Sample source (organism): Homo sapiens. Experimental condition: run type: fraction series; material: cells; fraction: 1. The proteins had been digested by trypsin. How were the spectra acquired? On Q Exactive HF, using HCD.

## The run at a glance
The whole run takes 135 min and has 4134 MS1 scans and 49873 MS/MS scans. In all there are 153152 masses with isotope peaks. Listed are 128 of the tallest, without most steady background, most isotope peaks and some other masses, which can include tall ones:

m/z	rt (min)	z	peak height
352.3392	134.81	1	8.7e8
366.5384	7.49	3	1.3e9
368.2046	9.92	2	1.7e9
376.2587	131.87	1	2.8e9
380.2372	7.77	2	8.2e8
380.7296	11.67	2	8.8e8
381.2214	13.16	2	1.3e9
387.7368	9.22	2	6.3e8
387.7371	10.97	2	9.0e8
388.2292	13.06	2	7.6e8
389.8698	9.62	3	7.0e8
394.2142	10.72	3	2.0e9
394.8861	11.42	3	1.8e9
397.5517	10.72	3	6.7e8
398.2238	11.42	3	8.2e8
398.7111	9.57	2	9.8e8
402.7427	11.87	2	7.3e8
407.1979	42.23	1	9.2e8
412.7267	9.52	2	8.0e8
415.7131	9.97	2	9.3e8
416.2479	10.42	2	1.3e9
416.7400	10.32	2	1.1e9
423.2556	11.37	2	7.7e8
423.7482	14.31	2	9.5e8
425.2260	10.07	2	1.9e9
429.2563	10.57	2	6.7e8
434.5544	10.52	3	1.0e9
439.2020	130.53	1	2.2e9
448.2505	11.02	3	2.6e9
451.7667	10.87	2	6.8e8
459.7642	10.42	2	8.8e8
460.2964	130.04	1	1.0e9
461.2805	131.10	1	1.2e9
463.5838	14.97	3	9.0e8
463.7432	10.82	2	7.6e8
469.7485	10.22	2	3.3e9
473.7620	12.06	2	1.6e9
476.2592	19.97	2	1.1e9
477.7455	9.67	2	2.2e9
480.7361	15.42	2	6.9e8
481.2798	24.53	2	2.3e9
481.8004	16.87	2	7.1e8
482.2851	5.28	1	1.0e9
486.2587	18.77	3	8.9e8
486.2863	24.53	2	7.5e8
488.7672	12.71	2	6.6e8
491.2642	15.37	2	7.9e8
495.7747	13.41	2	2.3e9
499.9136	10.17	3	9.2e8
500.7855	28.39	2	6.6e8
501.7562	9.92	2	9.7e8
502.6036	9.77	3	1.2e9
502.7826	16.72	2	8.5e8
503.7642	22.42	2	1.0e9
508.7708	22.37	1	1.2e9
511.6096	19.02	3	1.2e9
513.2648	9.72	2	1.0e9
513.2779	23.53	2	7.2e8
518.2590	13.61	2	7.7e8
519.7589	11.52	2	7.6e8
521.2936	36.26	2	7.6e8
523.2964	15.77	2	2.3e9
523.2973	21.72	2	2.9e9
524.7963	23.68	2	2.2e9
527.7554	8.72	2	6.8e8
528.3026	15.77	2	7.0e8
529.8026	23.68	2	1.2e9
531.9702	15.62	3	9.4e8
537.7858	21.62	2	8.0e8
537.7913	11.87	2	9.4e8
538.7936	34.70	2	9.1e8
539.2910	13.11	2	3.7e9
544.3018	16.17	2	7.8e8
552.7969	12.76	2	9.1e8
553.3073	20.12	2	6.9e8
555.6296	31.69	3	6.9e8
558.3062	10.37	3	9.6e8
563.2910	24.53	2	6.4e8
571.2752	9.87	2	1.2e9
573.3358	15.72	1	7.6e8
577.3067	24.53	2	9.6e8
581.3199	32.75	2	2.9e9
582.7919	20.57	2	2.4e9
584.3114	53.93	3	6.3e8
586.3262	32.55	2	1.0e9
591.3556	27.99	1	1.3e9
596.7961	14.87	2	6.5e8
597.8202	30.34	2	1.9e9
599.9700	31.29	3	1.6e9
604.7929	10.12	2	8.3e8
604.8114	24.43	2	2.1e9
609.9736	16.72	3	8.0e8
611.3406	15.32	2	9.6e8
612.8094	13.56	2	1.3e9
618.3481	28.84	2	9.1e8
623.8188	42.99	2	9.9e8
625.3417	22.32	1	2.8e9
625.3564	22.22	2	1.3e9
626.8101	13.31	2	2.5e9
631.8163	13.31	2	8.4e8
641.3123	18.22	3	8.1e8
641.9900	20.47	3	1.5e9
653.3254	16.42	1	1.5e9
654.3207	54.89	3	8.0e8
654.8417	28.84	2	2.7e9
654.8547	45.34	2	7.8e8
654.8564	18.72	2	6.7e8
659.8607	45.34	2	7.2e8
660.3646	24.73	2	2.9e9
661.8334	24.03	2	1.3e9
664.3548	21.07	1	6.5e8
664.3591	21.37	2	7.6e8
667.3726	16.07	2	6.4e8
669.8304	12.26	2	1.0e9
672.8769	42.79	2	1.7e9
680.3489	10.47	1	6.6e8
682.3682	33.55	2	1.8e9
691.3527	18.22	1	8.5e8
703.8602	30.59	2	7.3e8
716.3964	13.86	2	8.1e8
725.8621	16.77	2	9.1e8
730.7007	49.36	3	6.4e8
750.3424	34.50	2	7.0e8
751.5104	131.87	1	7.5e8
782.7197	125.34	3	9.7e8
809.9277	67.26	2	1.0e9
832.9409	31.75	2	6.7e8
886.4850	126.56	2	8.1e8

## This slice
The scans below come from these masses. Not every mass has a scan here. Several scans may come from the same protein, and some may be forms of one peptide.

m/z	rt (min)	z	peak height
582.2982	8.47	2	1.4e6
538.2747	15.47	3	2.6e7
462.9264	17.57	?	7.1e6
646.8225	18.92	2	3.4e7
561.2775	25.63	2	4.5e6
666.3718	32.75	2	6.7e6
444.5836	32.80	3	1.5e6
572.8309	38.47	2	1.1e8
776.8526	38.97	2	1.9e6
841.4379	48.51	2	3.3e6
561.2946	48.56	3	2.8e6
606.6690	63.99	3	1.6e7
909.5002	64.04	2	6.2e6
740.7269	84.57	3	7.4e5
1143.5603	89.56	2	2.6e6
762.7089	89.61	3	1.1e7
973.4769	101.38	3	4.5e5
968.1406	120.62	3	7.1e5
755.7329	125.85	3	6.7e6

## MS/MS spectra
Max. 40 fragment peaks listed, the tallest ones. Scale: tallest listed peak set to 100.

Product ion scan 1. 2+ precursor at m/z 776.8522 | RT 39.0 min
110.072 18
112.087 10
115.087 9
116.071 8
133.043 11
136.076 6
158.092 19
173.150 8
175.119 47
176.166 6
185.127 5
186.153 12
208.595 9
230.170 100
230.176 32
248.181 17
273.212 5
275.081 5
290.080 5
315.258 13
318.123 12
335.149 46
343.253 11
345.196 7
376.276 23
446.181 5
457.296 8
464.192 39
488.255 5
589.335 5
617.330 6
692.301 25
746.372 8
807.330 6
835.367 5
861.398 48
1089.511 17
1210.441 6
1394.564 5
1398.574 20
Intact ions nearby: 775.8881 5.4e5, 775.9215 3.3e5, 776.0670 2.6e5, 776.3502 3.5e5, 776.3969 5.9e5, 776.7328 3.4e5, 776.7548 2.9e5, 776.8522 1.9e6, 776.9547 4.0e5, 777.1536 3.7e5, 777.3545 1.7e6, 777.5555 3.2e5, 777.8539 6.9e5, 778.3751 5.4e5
Match: [TMT6plex]-LNC[Carbamidomethyl]EDIDEC[Carbamidomethyl]R (high, 99%)
Marked peaks: imm(R-NH3) = 112.087, imm(C(cam)) = 133.043, y1-NH3 = 158.092, y1 = 175.119, intact tag = 230.170, int. NC[Carbamidomethyl] = 275.081, int. C[Carbamidomethyl]E = 290.080, a1 = 315.258, y2-NH3 = 318.123, y2 = 335.149, b1 = 343.253, y3-H2O = 446.181, b2 = 457.296, y3 = 464.192, a3 = 589.335, b3 = 617.330, y5 = 692.301, b4 = 746.372, y6 = 807.330, b5 = 861.398, b7 = 1089.511, y9 = 1210.441

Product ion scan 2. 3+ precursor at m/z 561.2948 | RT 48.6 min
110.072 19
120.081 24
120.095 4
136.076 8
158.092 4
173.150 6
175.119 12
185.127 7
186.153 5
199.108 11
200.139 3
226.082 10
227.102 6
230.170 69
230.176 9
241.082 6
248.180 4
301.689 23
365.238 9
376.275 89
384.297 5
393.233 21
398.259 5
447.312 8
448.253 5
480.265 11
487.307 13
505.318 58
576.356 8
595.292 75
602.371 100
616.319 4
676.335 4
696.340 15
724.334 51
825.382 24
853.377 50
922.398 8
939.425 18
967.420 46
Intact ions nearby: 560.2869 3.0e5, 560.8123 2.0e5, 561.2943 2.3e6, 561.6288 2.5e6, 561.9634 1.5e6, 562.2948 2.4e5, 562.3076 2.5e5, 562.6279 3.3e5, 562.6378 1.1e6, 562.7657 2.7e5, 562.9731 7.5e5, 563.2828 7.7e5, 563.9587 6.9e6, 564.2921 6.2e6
Match: [TMT6plex]-YSDEENLPEK[TMT6plex] (high, 99%)
Marked peaks: imm(Y) = 136.076, int. PE-CO = 199.108, int. PE = 227.102, intact tag = 230.170, y3^2 = 301.689, a1 = 365.238, y1 = 376.275, b1 = 393.233, b2 = 480.265, y2-H2O = 487.307, y2 = 505.318, b3 = 595.292, y3 = 602.371, a4 = 696.340, b4 = 724.334, a5 = 825.382, b5 = 853.377, a6 = 939.425, b6 = 967.420

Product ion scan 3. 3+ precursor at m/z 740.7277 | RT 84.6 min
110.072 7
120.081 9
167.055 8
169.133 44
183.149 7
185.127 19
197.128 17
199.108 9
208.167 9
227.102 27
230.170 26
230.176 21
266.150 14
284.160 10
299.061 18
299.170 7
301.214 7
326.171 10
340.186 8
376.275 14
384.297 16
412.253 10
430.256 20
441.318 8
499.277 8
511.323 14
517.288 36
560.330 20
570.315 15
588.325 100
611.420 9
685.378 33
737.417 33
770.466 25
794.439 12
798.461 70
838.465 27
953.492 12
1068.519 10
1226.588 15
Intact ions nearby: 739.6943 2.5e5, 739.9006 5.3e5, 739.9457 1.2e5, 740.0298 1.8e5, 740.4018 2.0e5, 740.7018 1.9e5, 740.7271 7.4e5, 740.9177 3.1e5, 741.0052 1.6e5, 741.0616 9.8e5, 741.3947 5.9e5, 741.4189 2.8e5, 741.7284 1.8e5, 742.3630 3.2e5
Match: no confident match

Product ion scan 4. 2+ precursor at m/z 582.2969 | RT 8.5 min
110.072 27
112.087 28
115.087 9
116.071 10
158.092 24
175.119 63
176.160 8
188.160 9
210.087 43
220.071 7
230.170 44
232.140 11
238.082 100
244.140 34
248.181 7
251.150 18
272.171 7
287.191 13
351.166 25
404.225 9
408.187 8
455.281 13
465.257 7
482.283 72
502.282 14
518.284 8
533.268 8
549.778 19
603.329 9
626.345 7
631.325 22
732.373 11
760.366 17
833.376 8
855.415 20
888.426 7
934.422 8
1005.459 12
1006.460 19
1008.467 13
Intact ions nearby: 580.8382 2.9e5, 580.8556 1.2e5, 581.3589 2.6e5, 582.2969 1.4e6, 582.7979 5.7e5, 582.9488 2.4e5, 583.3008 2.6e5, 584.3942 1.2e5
Match: [TMT6plex]-TGNEEQTR (high, 99%)
Marked peaks: imm(R-NH3) = 112.087, y1-NH3 = 158.092, y1 = 175.119, intact tag = 230.170, y3 = 404.225, y7-H2O^2 = 408.187, b3 = 502.282, y4 = 533.268, a4 = 603.329, b4 = 631.325, a5 = 732.373, b5 = 760.366, y7 = 833.376, b6 = 888.426

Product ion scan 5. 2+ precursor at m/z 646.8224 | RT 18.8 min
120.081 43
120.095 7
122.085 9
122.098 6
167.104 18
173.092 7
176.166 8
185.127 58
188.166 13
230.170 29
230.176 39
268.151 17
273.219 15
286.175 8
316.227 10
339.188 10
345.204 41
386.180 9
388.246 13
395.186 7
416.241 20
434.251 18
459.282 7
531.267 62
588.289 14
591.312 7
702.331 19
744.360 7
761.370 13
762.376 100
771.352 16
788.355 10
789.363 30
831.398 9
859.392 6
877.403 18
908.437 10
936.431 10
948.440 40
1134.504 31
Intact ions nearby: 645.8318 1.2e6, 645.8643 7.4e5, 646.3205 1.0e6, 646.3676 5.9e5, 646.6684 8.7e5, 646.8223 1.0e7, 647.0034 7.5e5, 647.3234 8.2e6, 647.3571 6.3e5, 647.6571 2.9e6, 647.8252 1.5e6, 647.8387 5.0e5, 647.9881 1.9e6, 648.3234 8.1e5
Match: none found

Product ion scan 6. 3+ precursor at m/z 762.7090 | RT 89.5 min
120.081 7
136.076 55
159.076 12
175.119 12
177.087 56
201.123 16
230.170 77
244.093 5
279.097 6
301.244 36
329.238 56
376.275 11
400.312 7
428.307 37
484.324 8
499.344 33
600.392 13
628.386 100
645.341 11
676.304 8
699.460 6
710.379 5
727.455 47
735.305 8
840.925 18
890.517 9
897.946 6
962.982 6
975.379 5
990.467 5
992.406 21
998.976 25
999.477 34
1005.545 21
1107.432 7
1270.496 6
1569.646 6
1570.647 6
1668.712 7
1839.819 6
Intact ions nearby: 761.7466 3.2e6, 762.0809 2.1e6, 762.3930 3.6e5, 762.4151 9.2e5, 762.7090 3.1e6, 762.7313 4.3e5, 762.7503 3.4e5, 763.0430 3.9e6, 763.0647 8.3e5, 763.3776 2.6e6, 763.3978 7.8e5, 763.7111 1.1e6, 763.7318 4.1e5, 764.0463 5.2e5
Match: [TMT6plex]-VVAEVYDQERFDNSDLSA (high, 99%)
Marked peaks: imm(F) = 120.081, imm(Y) = 136.076, y2-H2O = 159.076, y2 = 177.087, int. LS = 201.123, intact tag = 230.170, int. DQ = 244.093, int. YD = 279.097, a1 = 301.244, b1 = 329.238, a2 = 400.312, b2 = 428.307, b3 = 499.344, a4 = 600.392, b4 = 628.386, a5 = 699.460, b5 = 727.455, b12^2 = 840.925, b6 = 890.517, b13^2 = 897.946, b15-NH3^2 = 990.467, b15^2 = 998.976, b15^2 iso1 = 999.477, b7 = 1005.545

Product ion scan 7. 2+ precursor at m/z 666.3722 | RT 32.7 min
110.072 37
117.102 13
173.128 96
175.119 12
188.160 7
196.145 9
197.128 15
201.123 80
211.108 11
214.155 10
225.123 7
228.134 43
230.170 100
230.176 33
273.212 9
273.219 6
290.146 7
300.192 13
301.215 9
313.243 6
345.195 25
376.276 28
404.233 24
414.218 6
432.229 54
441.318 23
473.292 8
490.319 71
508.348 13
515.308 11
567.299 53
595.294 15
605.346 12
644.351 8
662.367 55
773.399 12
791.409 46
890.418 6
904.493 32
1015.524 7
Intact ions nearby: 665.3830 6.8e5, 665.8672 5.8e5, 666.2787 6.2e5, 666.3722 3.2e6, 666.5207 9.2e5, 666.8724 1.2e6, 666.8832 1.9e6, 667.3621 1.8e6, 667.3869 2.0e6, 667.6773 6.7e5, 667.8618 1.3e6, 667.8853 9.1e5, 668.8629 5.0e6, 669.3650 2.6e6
Match: TVVQLEGDNK[TMT6plex] (high, 99%)
Marked peaks: a2 = 173.128, b2 = 201.123, int. VQ = 228.134, intact tag = 230.170, b3 = 300.192, y1 = 376.276, y2-NH3 = 473.292, y2 = 490.319, y3 = 605.346, y4-H2O = 644.351, y4 = 662.367, y5-H2O = 773.399, y5 = 791.409, y6 = 904.493, y7-NH3 = 1015.524

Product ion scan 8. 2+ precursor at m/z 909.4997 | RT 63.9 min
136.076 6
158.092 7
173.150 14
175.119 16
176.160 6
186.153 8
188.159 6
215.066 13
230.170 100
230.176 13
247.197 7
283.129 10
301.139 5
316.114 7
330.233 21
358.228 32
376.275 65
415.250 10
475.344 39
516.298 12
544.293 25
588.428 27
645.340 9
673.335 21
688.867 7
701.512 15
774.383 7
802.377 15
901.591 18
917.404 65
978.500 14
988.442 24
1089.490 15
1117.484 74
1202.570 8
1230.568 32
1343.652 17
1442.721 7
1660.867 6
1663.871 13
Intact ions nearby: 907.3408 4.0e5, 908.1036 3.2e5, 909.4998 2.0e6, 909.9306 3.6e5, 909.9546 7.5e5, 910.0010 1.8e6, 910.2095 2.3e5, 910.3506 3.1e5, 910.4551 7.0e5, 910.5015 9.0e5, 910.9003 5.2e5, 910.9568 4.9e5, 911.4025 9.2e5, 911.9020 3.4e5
Match: [TMT6plex]-QGEEEDAEIIVK[TMT6plex] (high, 99%)
Marked peaks: intact tag = 230.170, int. GEE = 316.114, a1 = 330.233, b1 = 358.228, y1 = 376.275, b2 = 415.250, y2 = 475.344, a3 = 516.298, b3 = 544.293, y3 = 588.428, a4 = 645.340, b4 = 673.335, y4 = 701.512, a5 = 774.383, b5 = 802.377, y6 = 901.591, b6 = 917.404, b7 = 988.442, a8 = 1089.490, b8 = 1117.484, a9 = 1202.570, b9 = 1230.568, b10 = 1343.652, b11 = 1442.721

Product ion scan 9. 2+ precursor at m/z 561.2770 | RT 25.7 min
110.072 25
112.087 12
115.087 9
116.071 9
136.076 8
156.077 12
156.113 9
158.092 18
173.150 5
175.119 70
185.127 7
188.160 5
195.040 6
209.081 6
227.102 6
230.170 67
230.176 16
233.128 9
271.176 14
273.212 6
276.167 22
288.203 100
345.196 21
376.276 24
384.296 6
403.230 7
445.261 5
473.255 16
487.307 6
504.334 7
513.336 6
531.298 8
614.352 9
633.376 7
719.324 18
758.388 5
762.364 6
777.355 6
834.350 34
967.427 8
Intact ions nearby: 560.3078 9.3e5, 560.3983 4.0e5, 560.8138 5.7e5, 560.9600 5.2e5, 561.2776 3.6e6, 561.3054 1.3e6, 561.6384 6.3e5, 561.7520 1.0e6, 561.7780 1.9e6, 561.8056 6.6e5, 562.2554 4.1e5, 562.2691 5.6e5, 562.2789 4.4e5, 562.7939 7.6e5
Match: [TMT6plex]-DQMDDLR (high, 99%)
Marked peaks: imm(R-NH3) = 112.087, y1-NH3 = 158.092, y1 = 175.119, intact tag = 230.170, y2-NH3 = 271.176, y2 = 288.203, b1 = 345.196, y3 = 403.230, a2 = 445.261, b2 = 473.255, b4 = 719.324, y6 = 777.355, b5 = 834.350

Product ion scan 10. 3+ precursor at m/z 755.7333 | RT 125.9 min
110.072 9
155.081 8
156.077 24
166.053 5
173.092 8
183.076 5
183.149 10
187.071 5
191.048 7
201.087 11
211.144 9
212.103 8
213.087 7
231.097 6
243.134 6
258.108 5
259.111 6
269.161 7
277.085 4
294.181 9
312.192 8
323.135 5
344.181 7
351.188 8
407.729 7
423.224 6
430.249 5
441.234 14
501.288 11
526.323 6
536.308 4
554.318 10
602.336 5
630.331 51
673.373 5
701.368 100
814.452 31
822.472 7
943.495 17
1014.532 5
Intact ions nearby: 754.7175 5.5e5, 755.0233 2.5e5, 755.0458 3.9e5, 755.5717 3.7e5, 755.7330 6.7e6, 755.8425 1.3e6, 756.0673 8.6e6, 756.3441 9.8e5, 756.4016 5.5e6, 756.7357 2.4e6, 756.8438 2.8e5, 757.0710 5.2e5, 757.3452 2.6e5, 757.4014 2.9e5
Match: [TMT6plex]-EAAEAIEAEGATAPLTELLH (high, 99%)
Marked peaks: imm(H) = 110.072, int. AT-H2O = 155.081, y1 = 156.077, int. AT = 173.092, int. AE-H2O = 183.076, int. PL-CO = 183.149, int. EG = 187.071, int. AE = 201.087, int. PL = 211.144, int. TE-H2O = 213.087, int. TE = 231.097, int. IE = 243.134, int. AEG = 258.108, y2 = 269.161, int. PLT-H2O = 294.181, int. PLT = 312.192, int. LTE = 344.181, b2 = 430.249, int. PLTE = 441.234, b3 = 501.288, int. PLTEL = 554.318, a4 = 602.336, b4 = 630.331, a5 = 673.373, b5 = 701.368, b6 = 814.452, y7 = 822.472, b7 = 943.495, b8 = 1014.532

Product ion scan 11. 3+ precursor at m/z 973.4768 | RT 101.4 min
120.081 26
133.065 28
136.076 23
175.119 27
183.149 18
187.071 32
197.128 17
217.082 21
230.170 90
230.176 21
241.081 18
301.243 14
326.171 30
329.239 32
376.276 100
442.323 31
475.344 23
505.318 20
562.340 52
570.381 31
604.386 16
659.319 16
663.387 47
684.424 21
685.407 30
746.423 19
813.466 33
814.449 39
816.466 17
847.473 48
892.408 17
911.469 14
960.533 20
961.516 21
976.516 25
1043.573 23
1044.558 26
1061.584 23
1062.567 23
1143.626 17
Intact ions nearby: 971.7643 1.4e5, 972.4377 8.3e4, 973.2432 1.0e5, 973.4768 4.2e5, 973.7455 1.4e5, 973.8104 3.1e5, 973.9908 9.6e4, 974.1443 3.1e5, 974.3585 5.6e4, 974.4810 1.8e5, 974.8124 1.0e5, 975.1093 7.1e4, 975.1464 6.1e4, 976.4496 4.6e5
Match: [TMT6plex]-VIQN[Deamidated]EFTVGEEC[Carbamidomethyl]ELETM[Oxidation]TGEK[TMT6plex] (medium, 75%); alternatively [TMT6plex]-VIQNEFTVGEEC[Carbamidomethyl]ELETM[Oxidation]TGEK[TMT6plex] picked at isotope +1 (very low, 15%)
The 1 Da shift has two readings: isotope or deamidation.
Marked peaks, taking the likeliest candidate: imm(F) = 120.081, int. GE = 187.071, intact tag = 230.170, a1 = 301.243, b1 = 329.239, y1 = 376.276, b2 = 442.323, y2 = 505.318, y3 = 562.340, b3 = 570.381, y4 = 663.387, b4 = 685.407, y5-CH4SO = 746.423, b5 = 814.449, y6-CH4SO = 847.473, y6 = 911.469, b6 = 961.516, y7-CH4SO = 976.516, b7-H2O = 1044.558, b7 = 1062.567, b8-H2O = 1143.626

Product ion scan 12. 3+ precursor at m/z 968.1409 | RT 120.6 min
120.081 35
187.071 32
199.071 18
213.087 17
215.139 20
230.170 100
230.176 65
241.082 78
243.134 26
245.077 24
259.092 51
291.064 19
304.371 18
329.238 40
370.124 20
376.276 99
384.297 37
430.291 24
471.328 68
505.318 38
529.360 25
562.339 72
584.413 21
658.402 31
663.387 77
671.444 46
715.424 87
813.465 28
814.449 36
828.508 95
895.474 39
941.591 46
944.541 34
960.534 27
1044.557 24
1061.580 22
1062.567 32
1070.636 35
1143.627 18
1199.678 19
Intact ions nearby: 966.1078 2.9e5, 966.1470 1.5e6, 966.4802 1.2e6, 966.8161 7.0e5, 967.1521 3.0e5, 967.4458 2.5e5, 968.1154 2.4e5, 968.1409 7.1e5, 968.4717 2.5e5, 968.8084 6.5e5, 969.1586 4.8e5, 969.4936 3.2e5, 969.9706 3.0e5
Match: [TMT6plex]-VIQN[Deamidated]EFTVGEEC[Carbamidomethyl]ELETMTGEK[TMT6plex] (low, 40%); alternatively [TMT6plex]-VIQ[Deamidated]NEFTVGEEC[Carbamidomethyl]ELETMTGEK[TMT6plex] (very low, 15%)
The fragments leave the site open.
Marked peaks, taking the likeliest candidate: imm(F) = 120.081, intact tag = 230.170, b1 = 329.238, y1 = 376.276, y2 = 505.318, y3 = 562.339, y4 = 663.387, b5 = 814.449, y6 = 895.474, b7-H2O = 1044.557, b7 = 1062.567, b8-H2O = 1143.627

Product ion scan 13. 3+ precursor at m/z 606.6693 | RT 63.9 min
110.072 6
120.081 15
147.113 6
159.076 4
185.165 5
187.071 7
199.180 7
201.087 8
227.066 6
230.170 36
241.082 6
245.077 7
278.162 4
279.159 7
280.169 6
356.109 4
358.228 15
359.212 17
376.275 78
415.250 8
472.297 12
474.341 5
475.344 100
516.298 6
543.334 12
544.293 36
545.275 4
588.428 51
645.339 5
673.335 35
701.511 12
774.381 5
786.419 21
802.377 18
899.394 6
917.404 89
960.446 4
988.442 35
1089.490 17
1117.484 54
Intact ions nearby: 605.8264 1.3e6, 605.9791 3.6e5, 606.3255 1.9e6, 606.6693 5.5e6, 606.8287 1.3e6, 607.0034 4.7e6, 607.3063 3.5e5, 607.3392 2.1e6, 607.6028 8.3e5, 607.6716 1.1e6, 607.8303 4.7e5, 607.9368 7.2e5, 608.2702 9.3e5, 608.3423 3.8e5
Same neutral mass as scan 8, at another charge and at about the same time. Recurring here: scan 8's b5, b6, b7, b8, y1, y2, y3 and y4.
Match: [TMT6plex]-QGEEEDAEIIVK[TMT6plex] (high, 99%)
Marked peaks: int. GE-CO = 159.076, int. GE = 187.071, int. AE = 201.087, int. ED-H2O = 227.066, intact tag = 230.170, int. ED = 245.077, b1 = 358.228, y1 = 376.275, b2 = 415.250, y2 = 475.344, a3 = 516.298, b3 = 544.293, y3 = 588.428, a4 = 645.339, b4 = 673.335, y4 = 701.511, a5 = 774.381, b5 = 802.377, b6-H2O = 899.394, b6 = 917.404, a7 = 960.446, b7 = 988.442, a8 = 1089.490, b8 = 1117.484

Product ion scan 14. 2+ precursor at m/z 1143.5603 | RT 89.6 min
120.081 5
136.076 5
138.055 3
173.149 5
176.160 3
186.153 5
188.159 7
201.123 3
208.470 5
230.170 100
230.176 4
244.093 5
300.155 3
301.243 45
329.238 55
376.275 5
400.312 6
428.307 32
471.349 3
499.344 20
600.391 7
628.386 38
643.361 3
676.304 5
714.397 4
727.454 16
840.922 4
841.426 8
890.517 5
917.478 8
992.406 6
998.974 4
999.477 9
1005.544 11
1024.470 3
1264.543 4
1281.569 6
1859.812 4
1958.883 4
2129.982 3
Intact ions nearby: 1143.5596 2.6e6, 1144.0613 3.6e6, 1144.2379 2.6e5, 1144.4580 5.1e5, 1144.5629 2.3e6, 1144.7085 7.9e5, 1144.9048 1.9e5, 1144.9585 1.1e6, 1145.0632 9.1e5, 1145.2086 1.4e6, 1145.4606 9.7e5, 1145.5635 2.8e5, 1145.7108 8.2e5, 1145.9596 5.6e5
Same neutral mass as scan 6, in a different charge state and at about the same time. The peaks in common include scan 6's b2, b3, b4, b5, b6, b7, b12^2 and b15^2.
Match: [TMT6plex]-VVAEVYDQERFDNSDLSA (high, 99%)
Marked peaks: imm(F) = 120.081, imm(Y) = 136.076, int. LS = 201.123, intact tag = 230.170, int. DQ = 244.093, int. VAE = 300.155, a1 = 301.243, b1 = 329.238, a2 = 400.312, b2 = 428.307, a3 = 471.349, b3 = 499.344, a4 = 600.391, b4 = 628.386, b5 = 727.454, b12^2 = 840.922, b6 = 890.517, b15^2 = 998.974, b15^2 iso1 = 999.477, b7 = 1005.544, y9 = 1024.470, y11-NH3 = 1264.543, y11 = 1281.569

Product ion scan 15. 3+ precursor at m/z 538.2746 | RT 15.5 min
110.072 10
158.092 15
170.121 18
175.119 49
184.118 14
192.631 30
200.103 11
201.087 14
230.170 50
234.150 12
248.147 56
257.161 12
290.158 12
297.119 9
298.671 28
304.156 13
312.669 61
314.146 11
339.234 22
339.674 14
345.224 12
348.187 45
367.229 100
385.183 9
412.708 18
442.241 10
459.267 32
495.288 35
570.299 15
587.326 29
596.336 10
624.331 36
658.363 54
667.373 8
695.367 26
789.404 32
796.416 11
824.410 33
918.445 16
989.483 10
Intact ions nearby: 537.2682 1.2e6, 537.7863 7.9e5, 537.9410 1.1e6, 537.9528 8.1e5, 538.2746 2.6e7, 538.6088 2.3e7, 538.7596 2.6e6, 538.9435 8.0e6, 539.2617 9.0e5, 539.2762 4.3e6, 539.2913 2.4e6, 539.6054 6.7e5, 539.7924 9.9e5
Match: [TMT6plex]-HQEAEMAQNAVR (high, 99%)
Marked peaks: imm(H) = 110.072, y1-NH3 = 158.092, y1 = 175.119, b1^2 = 184.118, int. AQ = 200.103, int. EA = 201.087, intact tag = 230.170, b2^2 = 248.147, y2-NH3 = 257.161, b3-NH3^2 = 304.156, b3^2 = 312.669, int. AQN = 314.146, a1 = 339.234, b4-NH3^2 = 339.674, y3 = 345.224, b4^2 = 348.187, b1 = 367.229, int. AQNA = 385.183, b5^2 = 412.708, y4-NH3 = 442.241, y4 = 459.267, b2 = 495.288, y5-NH3 = 570.299, y5 = 587.326, a3 = 596.336, b3 = 624.331, y6 = 658.363, a4 = 667.373, b4 = 695.367, y7 = 789.404, a5 = 796.416, b5 = 824.410, y8 = 918.445, y9 = 989.483

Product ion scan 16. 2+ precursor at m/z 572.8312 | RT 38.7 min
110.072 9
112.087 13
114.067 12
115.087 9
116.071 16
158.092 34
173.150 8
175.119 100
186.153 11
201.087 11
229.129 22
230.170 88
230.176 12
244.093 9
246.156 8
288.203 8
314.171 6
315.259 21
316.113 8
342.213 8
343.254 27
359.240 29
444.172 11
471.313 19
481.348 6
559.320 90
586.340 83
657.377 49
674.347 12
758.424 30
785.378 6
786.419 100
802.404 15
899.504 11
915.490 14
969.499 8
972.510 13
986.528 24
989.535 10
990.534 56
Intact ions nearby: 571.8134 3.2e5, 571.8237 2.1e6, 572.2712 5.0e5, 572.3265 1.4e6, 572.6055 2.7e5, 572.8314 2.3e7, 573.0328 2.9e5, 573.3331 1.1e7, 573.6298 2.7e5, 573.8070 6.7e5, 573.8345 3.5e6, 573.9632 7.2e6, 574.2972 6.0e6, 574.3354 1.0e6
Match: [TMT6plex]-LQDAEIAR (high, 99%)
Marked peaks: imm(R-NH3) = 112.087, y1-NH3 = 158.092, y1 = 175.119, int. AE = 201.087, y2-NH3 = 229.129, intact tag = 230.170, int. QD = 244.093, y2 = 246.156, int. AEI = 314.171, a1 = 315.259, int. DAE = 316.113, y3-NH3 = 342.213, b1 = 343.254, y3 = 359.240, int. QDAE = 444.172, b2 = 471.313, y5 = 559.320, b3 = 586.340, b4 = 657.377, y6 = 674.347, a5 = 758.424, y7-NH3 = 785.378, b5 = 786.419, y7 = 802.404, b6 = 899.504

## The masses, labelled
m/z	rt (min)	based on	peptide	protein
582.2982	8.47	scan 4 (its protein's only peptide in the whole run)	[TMT6plex]-TGNEEQTR	NIF3L1 (rests on one peptide)
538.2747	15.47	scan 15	[TMT6plex]-HQEAEMAQNAVR	CTNNB1
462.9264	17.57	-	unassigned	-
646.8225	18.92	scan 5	unassigned	-
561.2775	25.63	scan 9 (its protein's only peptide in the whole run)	[TMT6plex]-DQMDDLR	UBE2T (rests on one peptide)
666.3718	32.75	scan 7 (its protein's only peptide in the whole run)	TVVQLEGDNK[TMT6plex]	FABP1 (or a close relative) (rests on one peptide)
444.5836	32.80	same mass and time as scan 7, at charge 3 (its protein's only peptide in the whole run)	TVVQLEGDNK[TMT6plex]	FABP1 (or a close relative) (rests on one peptide)
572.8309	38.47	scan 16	[TMT6plex]-LQDAEIAR	S100A6
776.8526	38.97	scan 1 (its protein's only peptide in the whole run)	[TMT6plex]-LNC[Carbamidomethyl]EDIDEC[Carbamidomethyl]R	EFEMP1 (rests on one peptide)
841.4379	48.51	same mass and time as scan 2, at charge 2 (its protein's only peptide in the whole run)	[TMT6plex]-YSDEENLPEK[TMT6plex]	AIF1L (rests on one peptide)
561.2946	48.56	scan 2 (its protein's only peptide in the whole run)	[TMT6plex]-YSDEENLPEK[TMT6plex]	AIF1L (rests on one peptide)
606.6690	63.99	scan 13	[TMT6plex]-QGEEEDAEIIVK[TMT6plex]	PUF60
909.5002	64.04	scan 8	[TMT6plex]-QGEEEDAEIIVK[TMT6plex]	PUF60
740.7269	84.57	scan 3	unassigned	-
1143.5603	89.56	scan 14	[TMT6plex]-VVAEVYDQERFDNSDLSA	PUF60
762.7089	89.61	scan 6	[TMT6plex]-VVAEVYDQERFDNSDLSA	PUF60
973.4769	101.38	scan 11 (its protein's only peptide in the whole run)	[TMT6plex]-VIQN[Deamidated]EFTVGEEC[Carbamidomethyl]ELETM[Oxidation]TGEK[TMT6plex] (uncertain)	FABP1 (or a close relative) (rests on one peptide)
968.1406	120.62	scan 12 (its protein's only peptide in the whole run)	[TMT6plex]-VIQN[Deamidated]EFTVGEEC[Carbamidomethyl]ELETMTGEK[TMT6plex] (only a guess)	FABP1 (or a close relative), if the peptide is right (rests on one peptide)
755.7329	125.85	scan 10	[TMT6plex]-EAAEAIEAEGATAPLTELLH	CTNNB1

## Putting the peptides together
- Scans 6, 8, 13 and 14: 2 peptides of Poly(U)-binding-splicing factor PUF60 (PUF60, Q9UHX1). These scans cover residues 503-514 and 542-559 of its 559 residues.
- Scans 7 and 11: 2 peptides of Fatty acid-binding protein, liver (FABP1, P07148). These scans cover residues 58-78 and 81-90 of its 127 residues. Each could also come from a close relative. Scan 12 may belong here too.
- Scans 10 and 15: 2 peptides of Catenin beta-1 (CTNNB1, P35222). These scans cover residues 475-486 and 626-645 of its 781 residues.